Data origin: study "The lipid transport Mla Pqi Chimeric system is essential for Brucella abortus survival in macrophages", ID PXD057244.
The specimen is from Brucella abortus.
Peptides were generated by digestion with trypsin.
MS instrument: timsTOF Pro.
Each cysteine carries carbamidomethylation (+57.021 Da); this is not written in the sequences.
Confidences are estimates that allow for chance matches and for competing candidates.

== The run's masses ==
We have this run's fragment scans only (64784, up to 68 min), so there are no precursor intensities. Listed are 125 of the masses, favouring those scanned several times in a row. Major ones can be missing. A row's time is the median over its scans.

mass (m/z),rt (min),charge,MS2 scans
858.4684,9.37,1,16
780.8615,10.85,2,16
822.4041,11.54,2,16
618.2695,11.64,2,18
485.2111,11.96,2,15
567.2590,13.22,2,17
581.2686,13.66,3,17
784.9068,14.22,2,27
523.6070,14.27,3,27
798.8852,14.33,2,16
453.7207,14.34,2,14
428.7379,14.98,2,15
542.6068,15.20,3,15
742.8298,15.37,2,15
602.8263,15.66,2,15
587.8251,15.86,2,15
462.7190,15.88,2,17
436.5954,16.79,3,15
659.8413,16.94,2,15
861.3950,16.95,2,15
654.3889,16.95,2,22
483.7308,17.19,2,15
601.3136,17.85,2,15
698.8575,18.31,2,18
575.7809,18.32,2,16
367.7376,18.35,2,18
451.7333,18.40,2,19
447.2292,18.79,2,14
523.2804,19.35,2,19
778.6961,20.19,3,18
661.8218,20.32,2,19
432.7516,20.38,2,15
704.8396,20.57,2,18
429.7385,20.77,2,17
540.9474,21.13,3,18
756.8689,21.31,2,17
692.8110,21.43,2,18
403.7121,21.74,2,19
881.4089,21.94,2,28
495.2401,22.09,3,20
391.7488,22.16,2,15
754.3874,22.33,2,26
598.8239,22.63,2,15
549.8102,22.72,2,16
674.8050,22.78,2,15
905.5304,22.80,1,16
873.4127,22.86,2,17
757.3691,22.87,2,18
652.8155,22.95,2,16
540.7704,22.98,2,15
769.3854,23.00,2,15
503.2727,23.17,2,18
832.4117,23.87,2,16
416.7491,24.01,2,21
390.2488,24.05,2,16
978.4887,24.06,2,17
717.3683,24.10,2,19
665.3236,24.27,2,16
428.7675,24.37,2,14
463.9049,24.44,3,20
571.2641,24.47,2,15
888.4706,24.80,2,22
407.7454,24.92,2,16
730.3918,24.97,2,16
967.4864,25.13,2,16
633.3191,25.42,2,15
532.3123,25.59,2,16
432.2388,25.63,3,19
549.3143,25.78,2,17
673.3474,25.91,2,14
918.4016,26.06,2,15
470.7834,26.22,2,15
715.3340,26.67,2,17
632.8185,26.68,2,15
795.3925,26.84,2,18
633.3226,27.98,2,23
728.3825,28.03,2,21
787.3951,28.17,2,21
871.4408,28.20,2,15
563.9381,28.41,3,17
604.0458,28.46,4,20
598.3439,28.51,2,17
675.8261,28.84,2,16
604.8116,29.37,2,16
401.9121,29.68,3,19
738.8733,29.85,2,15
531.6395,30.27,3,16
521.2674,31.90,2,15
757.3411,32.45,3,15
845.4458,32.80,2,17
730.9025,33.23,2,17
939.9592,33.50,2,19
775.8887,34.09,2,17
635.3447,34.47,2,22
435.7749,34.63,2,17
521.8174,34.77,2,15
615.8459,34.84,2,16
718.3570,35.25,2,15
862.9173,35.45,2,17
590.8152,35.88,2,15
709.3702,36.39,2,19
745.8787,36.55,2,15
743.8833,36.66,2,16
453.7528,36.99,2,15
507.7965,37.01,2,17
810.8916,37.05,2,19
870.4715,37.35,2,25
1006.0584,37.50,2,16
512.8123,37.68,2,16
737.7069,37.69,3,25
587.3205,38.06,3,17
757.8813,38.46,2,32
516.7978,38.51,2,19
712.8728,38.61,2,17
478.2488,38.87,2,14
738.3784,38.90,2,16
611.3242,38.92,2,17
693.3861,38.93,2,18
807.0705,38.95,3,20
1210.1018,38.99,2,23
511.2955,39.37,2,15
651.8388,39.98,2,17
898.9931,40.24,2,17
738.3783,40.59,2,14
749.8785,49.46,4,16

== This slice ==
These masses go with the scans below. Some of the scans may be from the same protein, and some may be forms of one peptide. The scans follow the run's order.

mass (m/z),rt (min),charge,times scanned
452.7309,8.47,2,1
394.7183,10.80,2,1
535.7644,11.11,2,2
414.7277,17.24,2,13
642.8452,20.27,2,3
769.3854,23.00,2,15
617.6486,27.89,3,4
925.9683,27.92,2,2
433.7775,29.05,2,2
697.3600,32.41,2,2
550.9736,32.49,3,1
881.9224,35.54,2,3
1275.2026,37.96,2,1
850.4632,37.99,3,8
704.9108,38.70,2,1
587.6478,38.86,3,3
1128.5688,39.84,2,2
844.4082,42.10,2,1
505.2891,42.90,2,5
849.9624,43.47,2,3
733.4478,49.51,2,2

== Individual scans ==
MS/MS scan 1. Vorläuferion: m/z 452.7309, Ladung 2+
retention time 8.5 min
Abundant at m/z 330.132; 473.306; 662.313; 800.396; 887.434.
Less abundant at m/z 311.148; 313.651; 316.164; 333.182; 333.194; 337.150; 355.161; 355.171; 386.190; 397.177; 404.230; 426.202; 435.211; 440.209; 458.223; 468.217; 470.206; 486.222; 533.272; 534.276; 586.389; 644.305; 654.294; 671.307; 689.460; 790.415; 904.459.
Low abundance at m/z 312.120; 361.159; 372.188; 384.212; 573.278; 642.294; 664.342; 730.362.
Assignments:
y2: 333.19
y3: 404.23
y4: 533.27
y5: 662.31
y6: 790.42
b3: 372.19
y2-NH3: 316.16
y5-H2O: 644.31
b3-NH3: 355.16
prec: 904.46
int. EEA-H2O: 312.12
int. EEA: 330.13
int. KEEA: 458.22
Shortlist:
1. NKEEAWK (0.99)
From: Putative binding protein BruAb2_0484 (BruAb2_0484, Q578M8)

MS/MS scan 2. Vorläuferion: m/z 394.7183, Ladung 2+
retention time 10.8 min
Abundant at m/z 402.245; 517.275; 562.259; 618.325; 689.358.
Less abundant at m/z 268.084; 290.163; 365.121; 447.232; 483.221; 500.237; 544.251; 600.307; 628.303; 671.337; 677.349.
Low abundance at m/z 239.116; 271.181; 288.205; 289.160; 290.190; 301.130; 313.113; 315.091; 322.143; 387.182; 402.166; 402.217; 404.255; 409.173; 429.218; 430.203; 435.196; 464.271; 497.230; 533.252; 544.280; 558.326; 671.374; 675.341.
Assignments:
y2: 288.21
y3: 402.25
y4: 517.28
y5: 618.33
y6: 689.36
b4: 387.18
y2-NH3: 271.18
y4-NH3: 500.24
y5-H2O: 600.31
y6-H2O: 671.34
b5-H2O: 483.22
int. ATDN: 402.17
Shortlist:
1. VATDNLR (0.99)
From: Lipid A biosynthesis lauroyl acyltransferase, hypothetical (BruAb1_0863, Q57DQ5)

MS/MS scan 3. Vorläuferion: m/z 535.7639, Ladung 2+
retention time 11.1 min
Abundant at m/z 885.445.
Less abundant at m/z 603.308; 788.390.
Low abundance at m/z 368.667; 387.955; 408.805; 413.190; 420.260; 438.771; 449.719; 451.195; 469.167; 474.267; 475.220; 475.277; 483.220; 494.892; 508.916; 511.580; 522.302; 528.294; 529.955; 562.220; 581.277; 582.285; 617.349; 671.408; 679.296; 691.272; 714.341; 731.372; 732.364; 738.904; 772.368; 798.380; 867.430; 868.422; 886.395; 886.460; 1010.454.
Assignments:
y4: 474.27
y5: 603.31
y6: 731.37
y7: 788.39
y8: 885.45
y6-NH3: 714.34
y8-H2O: 867.43
y8-NH3: 868.42
b5-NH3: 451.20
int. PGQEGI: 582.29
Shortlist:
1. ANPGQEGIER (0.99)
From: GTPase Obg (obg, Q57B45)

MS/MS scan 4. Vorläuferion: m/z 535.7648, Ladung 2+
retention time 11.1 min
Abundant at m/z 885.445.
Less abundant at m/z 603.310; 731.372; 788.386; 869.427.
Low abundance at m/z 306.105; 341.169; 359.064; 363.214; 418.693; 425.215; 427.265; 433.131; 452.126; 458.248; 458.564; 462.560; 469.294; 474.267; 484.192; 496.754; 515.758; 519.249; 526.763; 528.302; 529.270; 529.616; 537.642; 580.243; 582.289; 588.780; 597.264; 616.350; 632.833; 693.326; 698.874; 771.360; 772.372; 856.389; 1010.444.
Same precursor as scan 3 and at about the same time. Shared peaks include that scan's y4, y5, y6, y7 and y8.
Assignments:
y4: 474.27
y5: 603.31
y6: 731.37
y7: 788.39
y8: 885.45
b6: 597.26
y7-NH3: 771.36
b6-NH3: 580.24
prec-H2O++: 526.76
int. PGQEGI: 582.29
Shortlist:
1. ANPGQEGIER (0.99)
From: GTPase Obg (obg, Q57B45)

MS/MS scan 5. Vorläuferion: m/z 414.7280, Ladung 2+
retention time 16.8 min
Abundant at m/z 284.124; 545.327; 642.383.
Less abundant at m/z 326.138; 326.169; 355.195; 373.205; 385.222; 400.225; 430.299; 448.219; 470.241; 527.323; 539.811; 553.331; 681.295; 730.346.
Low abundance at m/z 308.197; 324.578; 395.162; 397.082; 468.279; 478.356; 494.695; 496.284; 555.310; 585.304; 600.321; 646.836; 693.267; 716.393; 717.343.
Assignments:
y4: 430.30
y5: 545.33
y6: 642.38
b3: 284.12
y5-H2O: 527.32
Shortlist:
1. GEPDAVLK (0.90)
From: Putative binding protein BruAb2_0484 (BruAb2_0484, Q578M8)

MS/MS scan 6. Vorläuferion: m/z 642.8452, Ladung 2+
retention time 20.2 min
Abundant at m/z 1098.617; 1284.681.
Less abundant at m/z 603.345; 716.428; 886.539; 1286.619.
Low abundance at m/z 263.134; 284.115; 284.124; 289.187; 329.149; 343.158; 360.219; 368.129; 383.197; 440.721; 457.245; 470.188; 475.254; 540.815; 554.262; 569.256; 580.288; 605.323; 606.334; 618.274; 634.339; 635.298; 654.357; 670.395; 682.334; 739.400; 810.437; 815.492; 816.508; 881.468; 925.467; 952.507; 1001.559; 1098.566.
Compared with scan 5, this peptide measures about 456.23 Da heavier. The peaks in common include that scan's b3. Shifted by that mass: that scan's y4 to 886.54 (y9 here), y5 to 1001.56 (y10 here), y6 to 1098.62 (y11 here).
Assignments:
y3: 289.19
y4: 360.22
y5: 475.25
y6: 603.35
y7: 716.43
y8: 815.49
y9: 886.54
y10: 1001.56
y11: 1098.62
b3: 284.12
b5: 470.19
b6: 569.26
b7: 682.33
b8: 810.44
b9: 925.47
y5-H2O: 457.25
y11-H2O++: 540.82
y12-H2O++: 605.32
prec-NH3++: 634.34
prec: 1284.68
Shortlist:
1. GEPDAVLKDAAAK (0.99)
From: Putative binding protein BruAb2_0484 (BruAb2_0484, Q578M8)

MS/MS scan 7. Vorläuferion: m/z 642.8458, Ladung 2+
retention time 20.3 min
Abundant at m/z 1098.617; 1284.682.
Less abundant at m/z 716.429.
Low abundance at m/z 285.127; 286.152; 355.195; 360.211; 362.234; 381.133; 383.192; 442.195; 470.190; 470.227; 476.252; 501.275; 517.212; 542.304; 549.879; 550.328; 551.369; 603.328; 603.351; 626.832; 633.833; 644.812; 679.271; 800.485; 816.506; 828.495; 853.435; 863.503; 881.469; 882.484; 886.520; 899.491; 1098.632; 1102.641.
The same precursor as scan 6 and at about the same time. The peaks in common include that scan's b5, y6, y7, y9 and y11.
Assignments:
y6: 603.35
y7: 716.43
y9: 886.52
y11: 1098.62
b5: 470.19
b4-H2O: 381.13
a5: 442.20
prec-H2O++: 633.83
prec: 1284.68
int. PDAV: 383.19
Shortlist:
1. GEPDAVLKDAAAK (0.90)
From: Putative binding protein BruAb2_0484 (BruAb2_0484, Q578M8)

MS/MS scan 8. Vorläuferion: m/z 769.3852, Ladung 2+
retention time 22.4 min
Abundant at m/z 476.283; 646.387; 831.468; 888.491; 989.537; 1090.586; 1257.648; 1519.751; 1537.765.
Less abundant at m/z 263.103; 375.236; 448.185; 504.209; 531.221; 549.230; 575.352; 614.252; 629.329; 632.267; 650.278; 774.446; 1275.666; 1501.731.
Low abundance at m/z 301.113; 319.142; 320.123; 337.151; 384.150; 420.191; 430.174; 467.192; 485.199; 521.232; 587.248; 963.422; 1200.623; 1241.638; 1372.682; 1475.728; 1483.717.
Assignments:
y3: 375.24
y4: 476.28
y5: 575.35
y6: 646.39
y7: 774.45
y8: 831.47
y9: 888.49
y10: 989.54
y11: 1090.59
y13: 1275.67
b2: 263.10
b3: 320.12
b4: 448.19
b5: 549.23
b6: 650.28
b10: 963.42
y12-H2O: 1200.62
y13-H2O: 1257.65
y13-H2O++: 629.33
y14-H2O: 1372.68
b4-H2O: 430.17
b5-H2O: 531.22
b6-H2O: 632.27
a4: 420.19
a5: 521.23
prec: 1537.77
int. DGQ: 301.11
Shortlist:
1. FDGQTTGGQAVTLSR (0.99)
From: Outer membrane lipoprotein omp19 (omp19, P0C109)

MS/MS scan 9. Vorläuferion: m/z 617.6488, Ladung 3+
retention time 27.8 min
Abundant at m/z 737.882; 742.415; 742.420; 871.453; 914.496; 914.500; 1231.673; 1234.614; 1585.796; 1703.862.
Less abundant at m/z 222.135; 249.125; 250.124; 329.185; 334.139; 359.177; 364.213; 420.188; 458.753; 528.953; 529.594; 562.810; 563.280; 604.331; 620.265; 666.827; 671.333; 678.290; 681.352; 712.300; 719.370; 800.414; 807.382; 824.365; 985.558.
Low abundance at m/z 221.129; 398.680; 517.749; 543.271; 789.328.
Assignments:
y5: 604.33
y8: 914.50
y11: 1231.67
y13++: 737.88
y15: 1703.86
b2: 249.13
b5: 620.27
b7: 824.37
y3-H2O: 329.19
y7-NH3: 800.41
y14-NH3: 1585.80
b3-H2O: 359.18
a2: 221.13
int. EGF: 334.14
Shortlist:
1. FTQNEGFLPVNKEEAK (0.90)
From: Putative binding protein BruAb2_0484 (BruAb2_0484, Q578M8)

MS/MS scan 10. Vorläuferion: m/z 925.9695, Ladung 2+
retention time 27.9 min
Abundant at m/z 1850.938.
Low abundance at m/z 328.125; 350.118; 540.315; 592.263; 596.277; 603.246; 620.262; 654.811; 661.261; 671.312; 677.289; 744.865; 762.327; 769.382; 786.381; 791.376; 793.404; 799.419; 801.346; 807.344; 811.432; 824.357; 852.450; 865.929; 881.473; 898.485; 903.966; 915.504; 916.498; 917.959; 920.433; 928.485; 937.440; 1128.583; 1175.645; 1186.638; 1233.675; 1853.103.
Assignments:
b5: 620.26
b6: 677.29
b7: 824.36
b8: 937.44
b5-NH3: 603.25
prec: 1850.94
Shortlist:
1. FTQNEGFLPVNKEEAK (0.90)
From: Putative binding protein BruAb2_0484 (BruAb2_0484, Q578M8)

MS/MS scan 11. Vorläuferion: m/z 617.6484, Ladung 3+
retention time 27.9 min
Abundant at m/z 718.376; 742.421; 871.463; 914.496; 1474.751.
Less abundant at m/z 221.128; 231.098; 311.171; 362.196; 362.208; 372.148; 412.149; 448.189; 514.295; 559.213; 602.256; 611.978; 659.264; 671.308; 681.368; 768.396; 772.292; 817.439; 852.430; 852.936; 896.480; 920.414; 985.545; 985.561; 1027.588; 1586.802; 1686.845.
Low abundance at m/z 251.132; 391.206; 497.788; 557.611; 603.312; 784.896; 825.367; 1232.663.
Assignments:
y6: 718.38
y7: 817.44
y8: 914.50
y9: 1027.59
y9++: 514.30
y13: 1474.75
y15++: 852.43
y8-H2O: 896.48
b5-H2O: 602.26
b8-NH3: 920.41
b15-H2O: 1686.85
a2: 221.13
prec-NH3+++: 611.98
int. PVN: 311.17
y15++ iso1: 852.94
Shortlist:
1. FTQNEGFLPVNKEEAK (0.90)
From: Putative binding protein BruAb2_0484 (BruAb2_0484, Q578M8)

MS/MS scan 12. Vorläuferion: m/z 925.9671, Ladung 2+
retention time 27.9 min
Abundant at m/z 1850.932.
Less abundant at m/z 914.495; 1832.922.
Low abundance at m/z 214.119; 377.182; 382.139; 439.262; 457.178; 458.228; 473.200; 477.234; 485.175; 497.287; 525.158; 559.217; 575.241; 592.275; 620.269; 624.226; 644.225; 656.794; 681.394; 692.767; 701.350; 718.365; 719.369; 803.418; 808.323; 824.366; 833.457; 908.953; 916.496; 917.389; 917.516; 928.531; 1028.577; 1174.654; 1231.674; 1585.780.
Same neutral mass as scan 9, in a different charge state and at about the same time. The peaks in common include scan 9's b5, b7, y8 and y11.
Assignments:
y6: 718.37
y8: 914.50
y10: 1174.65
y11: 1231.67
b3: 377.18
b5: 620.27
b7: 824.37
y4-H2O: 458.23
y6-NH3: 701.35
y14-NH3: 1585.78
a5: 592.28
prec: 1850.93
Shortlist:
1. FTQNEGFLPVNKEEAK (0.90)
From: Putative binding protein BruAb2_0484 (BruAb2_0484, Q578M8)

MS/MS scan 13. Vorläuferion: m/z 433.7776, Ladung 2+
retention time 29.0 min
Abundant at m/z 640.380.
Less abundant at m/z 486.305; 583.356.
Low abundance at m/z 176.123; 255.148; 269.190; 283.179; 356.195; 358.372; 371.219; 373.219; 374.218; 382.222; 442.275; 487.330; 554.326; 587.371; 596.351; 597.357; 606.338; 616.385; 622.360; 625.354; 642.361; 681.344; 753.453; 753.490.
Assignments:
y3: 373.22
y4: 486.31
y5: 583.36
y6: 640.38
y7: 753.45
y2-NH3: 255.15
y3-NH3: 356.20
y5-H2O++: 283.18
y6-H2O: 622.36
Shortlist:
1. LIGPLTPR (0.99)
From: Lipid A biosynthesis lauroyl acyltransferase, hypothetical (BruAb1_0863, Q57DQ5)

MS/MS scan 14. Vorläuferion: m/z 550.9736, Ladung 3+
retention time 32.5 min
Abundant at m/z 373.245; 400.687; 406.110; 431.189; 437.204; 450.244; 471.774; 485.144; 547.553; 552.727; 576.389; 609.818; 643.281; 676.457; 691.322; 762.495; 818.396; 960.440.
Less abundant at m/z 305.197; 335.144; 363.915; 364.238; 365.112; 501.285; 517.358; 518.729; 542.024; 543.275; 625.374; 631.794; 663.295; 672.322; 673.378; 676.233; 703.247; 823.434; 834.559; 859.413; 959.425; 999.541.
Assignments:
y7: 818.40
b5: 576.39
b7: 762.50
y5-H2O: 543.28
y6-H2O: 672.32
y7-H2O++: 400.69
y9-NH3: 959.43
Shortlist:
1. VLLHLVSAQEEDVAK (0.60)
2. other (0.40)
From: GTPase Obg (obg, Q57B45), if the peptide is right

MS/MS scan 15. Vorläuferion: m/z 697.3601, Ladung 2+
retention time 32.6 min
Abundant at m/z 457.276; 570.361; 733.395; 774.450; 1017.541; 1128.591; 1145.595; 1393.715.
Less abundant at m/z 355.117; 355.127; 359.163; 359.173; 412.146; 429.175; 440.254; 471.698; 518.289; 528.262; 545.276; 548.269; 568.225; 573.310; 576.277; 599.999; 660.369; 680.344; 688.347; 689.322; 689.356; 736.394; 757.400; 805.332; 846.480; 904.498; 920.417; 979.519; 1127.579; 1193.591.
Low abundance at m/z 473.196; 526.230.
Against scan 11, the neutral mass is about 457.22 Da lighter. Moved by the same mass: scan 11's y8 to 457.28 (y4 here), y9 to 570.36 (y5 here), y13 to 1017.54 (y9 here).
Assignments:
y4: 457.28
y5: 570.36
y7: 774.45
y9: 1017.54
y10: 1145.60
y4-NH3: 440.25
y10-H2O: 1127.58
b3-H2O: 359.17
b8-NH3: 920.42
prec-H2O++: 688.35
prec: 1393.72
int. QNEG: 429.18
int. TQNE: 473.20
y10-H2O iso1: 1128.59
Shortlist:
1. FTQNEGFLPVNK (0.90)
From: Putative binding protein BruAb2_0484 (BruAb2_0484, Q578M8)

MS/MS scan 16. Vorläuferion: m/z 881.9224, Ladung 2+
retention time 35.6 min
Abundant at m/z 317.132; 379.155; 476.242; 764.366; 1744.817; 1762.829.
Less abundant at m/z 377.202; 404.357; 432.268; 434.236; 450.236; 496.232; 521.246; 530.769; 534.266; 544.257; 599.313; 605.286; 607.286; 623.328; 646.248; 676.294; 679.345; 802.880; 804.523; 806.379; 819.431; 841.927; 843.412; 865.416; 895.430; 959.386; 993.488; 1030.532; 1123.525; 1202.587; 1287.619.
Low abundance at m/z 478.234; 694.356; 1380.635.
Assignments:
y4: 476.24
y14++: 802.88
b4: 379.16
b5: 478.23
b10: 993.49
y7-CH4SO: 819.43
y7-H2O: 865.42
b7-H2O: 676.29
prec: 1762.83
Shortlist:
1. GTYGVTDSVIM[+15.9949]FQNSK (0.90)
From: Putative binding protein BruAb2_0484 (BruAb2_0484, Q578M8)

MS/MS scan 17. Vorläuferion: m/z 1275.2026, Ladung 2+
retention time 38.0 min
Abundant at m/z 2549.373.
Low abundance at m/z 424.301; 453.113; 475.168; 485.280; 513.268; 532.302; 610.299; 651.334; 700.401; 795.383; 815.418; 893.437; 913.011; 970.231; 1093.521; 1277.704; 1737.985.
Assignments:
y5: 532.30
y7: 700.40
b5: 513.27
b9-NH3: 893.44
prec: 2549.37
Shortlist:
1. LGNLDNVSPPPPPAPVNAVPAGTVQK (0.60)
2. other (0.40)
From: Outer membrane lipoprotein omp19 (omp19, P0C109), if the peptide is right

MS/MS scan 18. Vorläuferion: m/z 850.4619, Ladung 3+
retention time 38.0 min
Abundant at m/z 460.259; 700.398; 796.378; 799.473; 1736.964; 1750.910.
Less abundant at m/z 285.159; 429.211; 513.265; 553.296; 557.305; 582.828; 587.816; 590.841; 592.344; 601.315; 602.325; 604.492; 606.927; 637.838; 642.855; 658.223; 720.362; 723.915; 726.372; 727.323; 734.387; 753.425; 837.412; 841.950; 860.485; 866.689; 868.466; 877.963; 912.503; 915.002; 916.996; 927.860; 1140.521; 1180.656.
Assignments:
y7: 700.40
y8: 799.47
y12: 1180.66
y12++: 590.84
y18: 1736.96
y19++: 912.50
b3: 285.16
b5: 513.27
b7: 726.37
b18: 1750.91
y18-NH3++: 860.49
b8-NH3: 796.38
int. PPPPPA: 557.31
Shortlist:
1. LGNLDNVSPPPPPAPVNAVPAGTVQK (0.90)
From: Outer membrane lipoprotein omp19 (omp19, P0C109)

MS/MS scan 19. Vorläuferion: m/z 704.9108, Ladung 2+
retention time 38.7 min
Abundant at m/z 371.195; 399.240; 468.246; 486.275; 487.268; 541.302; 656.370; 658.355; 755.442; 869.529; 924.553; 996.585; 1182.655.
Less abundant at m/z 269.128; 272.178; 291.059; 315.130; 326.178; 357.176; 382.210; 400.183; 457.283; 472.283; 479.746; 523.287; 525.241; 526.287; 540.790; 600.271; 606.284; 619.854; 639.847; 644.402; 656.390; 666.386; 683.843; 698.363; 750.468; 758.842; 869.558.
Assignments:
y5: 486.28
y7: 656.37
y8: 755.44
y11: 996.59
y13: 1182.66
b6: 541.30
y14-NH3++: 639.85
b6-H2O: 523.29
int. ADAG: 315.13
int. DAGL: 357.18
int. IADA: 371.20
int. GLPN: 382.21
Shortlist:
1. LIADAGLVGLPNAGK (0.90)
From: GTPase Obg (obg, Q57B45)

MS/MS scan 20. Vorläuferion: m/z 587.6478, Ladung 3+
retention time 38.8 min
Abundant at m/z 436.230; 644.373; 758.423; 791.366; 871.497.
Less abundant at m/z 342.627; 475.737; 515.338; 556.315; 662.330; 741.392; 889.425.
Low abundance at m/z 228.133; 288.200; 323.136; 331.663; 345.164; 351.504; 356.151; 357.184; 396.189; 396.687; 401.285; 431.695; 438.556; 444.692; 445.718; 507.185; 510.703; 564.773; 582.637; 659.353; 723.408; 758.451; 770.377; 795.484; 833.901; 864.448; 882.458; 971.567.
Assignments: no assignments
Shortlist: no confident match

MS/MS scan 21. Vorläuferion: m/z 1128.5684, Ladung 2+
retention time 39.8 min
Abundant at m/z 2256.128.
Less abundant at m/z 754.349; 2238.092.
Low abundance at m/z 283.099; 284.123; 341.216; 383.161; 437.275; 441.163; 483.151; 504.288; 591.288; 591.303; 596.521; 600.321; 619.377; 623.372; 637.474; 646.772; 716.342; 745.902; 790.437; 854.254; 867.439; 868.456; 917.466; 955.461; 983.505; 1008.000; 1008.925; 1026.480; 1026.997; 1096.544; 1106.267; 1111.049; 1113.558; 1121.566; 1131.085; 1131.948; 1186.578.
Assignments:
y6: 591.29
y7: 754.35
y8: 867.44
y20++: 1008.00
b3: 341.22
b8: 917.47
b4-NH3: 437.28
prec: 2256.13
Shortlist:
1. QLVLYDANGGTVASLYSSGQGR (0.90)
From: Outer membrane lipoprotein omp19 (omp19, P0C109)

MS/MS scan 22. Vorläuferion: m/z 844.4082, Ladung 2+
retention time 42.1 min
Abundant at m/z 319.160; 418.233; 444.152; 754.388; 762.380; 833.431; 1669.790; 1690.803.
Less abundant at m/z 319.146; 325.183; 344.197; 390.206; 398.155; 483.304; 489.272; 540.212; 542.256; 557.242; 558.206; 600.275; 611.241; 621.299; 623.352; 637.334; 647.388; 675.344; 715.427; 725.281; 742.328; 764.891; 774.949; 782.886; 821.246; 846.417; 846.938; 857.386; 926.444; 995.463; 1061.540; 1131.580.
Assignments:
y3: 319.16
y4: 418.23
y5: 489.27
y6: 675.34
y7: 762.38
y8: 833.43
y11: 1131.58
b4: 444.15
b5: 557.24
b7: 742.33
b9: 926.44
b7-NH3: 725.28
b10-H2O: 995.46
Shortlist:
1. CPGELANLASWAVN[+0.9840]GK (0.45)
2. other (0.55)
From: Outer membrane lipoprotein omp19 (omp19, P0C109), if the peptide is right

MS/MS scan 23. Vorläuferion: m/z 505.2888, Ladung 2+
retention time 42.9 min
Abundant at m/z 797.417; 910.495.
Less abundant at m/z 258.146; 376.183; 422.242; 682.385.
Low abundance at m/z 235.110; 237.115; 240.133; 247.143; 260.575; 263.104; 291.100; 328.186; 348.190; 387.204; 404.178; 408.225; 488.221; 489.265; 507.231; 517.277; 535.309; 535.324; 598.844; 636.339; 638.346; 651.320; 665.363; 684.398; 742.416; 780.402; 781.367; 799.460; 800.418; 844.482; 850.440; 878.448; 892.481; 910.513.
Assignments:
y3: 422.24
y4: 535.32
y5: 682.39
y6: 797.42
y7: 910.50
b3: 328.19
y2-NH3: 258.15
y5-NH3: 665.36
y6-NH3: 780.40
y7-H2O: 892.48
int. DF: 263.10
int. LDF: 376.18
int. FLF: 408.23
Shortlist:
1. VLDFLFQK (0.99)
From: Putative binding protein BruAb2_0484 (BruAb2_0484, Q578M8)

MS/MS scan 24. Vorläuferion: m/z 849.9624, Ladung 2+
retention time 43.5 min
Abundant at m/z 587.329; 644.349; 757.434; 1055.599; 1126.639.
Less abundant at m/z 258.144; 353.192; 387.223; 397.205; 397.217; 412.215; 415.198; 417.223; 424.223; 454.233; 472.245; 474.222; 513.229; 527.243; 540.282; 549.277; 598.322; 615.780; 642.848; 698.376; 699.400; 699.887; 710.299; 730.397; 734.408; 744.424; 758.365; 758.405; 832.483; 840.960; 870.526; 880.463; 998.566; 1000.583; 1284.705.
Assignments:
y5: 417.22
y7: 587.33
y8: 644.35
y9: 757.43
y10: 870.53
y12: 998.57
y13: 1055.60
y14: 1126.64
y16: 1284.71
y16++: 642.85
y17++: 699.40
b5: 472.25
b9: 758.37
y18-NH3++: 734.41
b4-H2O: 397.21
b5-H2O: 454.23
prec-H2O++: 840.96
int. SIG: 258.14
Shortlist:
1. DVSIGTAGGAIIGGIAGGGR (0.99)
From: Lipoprotein, hypothetical (BruAb1_0754, Q57E09)

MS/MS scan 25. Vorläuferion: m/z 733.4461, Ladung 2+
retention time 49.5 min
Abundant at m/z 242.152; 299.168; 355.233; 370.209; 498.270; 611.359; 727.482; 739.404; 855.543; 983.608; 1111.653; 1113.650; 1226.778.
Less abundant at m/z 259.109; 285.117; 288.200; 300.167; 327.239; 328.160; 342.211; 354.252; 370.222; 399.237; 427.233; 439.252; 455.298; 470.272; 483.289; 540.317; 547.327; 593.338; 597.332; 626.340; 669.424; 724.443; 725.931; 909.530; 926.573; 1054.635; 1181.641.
Assignments:
y7: 727.48
y9: 855.54
y10: 926.57
y11: 983.61
y12: 1054.64
y13: 1111.65
y15++: 669.42
b3: 242.15
b4: 355.23
b6: 483.29
b7: 540.32
b8: 611.36
b10: 739.40
b12: 909.53
b8-H2O: 593.34
a4: 327.24
a6: 455.30
prec-H2O++: 724.44
Shortlist:
1. GALIGAGAGALGGLLVR (0.99)
From: Lipoprotein, hypothetical (BruAb1_0754, Q57E09)

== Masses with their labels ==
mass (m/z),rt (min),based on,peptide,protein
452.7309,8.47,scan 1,NKEEAWK,BruAb2_0484
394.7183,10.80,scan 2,VATDNLR,"Lipid A biosynthesis lauroyl acyltransferase, hypothetical (Q57DQ5)"
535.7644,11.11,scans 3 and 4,ANPGQEGIER,obg
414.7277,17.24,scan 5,GEPDAVLK,BruAb2_0484
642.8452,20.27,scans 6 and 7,GEPDAVLKDAAAK,BruAb2_0484
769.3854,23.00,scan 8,FDGQTTGGQAVTLSR,omp19
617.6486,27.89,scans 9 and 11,FTQNEGFLPVNKEEAK,BruAb2_0484
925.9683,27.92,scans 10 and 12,FTQNEGFLPVNKEEAK,BruAb2_0484
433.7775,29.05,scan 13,LIGPLTPR,"Lipid A biosynthesis lauroyl acyltransferase, hypothetical (Q57DQ5)"
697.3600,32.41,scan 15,FTQNEGFLPVNK,BruAb2_0484
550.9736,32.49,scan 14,VLLHLVSAQEEDVAK (uncertain),"obg, if the peptide is right"
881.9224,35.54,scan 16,GTYGVTDSVIM[+15.9949]FQNSK,BruAb2_0484
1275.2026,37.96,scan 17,LGNLDNVSPPPPPAPVNAVPAGTVQK (uncertain),"omp19, if the peptide is right"
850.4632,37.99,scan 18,LGNLDNVSPPPPPAPVNAVPAGTVQK,omp19
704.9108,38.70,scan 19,LIADAGLVGLPNAGK,obg
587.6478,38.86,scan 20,unlabelled,-
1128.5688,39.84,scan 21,QLVLYDANGGTVASLYSSGQGR,omp19
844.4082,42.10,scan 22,CPGELANLASWAVN[+0.9840]GK (only a guess),"omp19, if the peptide is right"
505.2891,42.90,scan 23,VLDFLFQK,BruAb2_0484
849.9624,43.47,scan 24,DVSIGTAGGAIIGGIAGGGR,"Lipoprotein, hypothetical (Q57E09)"
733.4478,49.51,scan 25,GALIGAGAGALGGLLVR,"Lipoprotein, hypothetical (Q57E09)"

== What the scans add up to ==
- Scans 1, 5, 6, 7, 9, 10, 11, 12, 15, 16 and 23: 7 peptides of Putative binding protein BruAb2_0484 (BruAb2_0484, Q578M8). These scans cover residues 293-323, 329-344 and 392-404 of its 411 residues.
- Scans 2 and 13: 2 peptides of Lipid A biosynthesis lauroyl acyltransferase, hypothetical (BruAb1_0863, Q57DQ5). These scans cover residues 53-60 and 63-69 of its 308 residues.
- Scans 3, 4 and 19: 2 peptides of GTPase Obg (obg, Q57B45). These scans cover residues 141-150 and 158-172 of its 341 residues. Scan 14 may belong here too.
- Scans 8, 18 and 21: 3 peptides of Outer membrane lipoprotein omp19 (omp19, P0C109). These scans cover residues 26-51 and 141-177 of its 177 residues. Scans 17 and 22 may belong here too.
- Scans 24 and 25: 2 peptides of Lipoprotein, hypothetical (BruAb1_0754, Q57E09). These scans cover residues 23-59 of its 82 residues.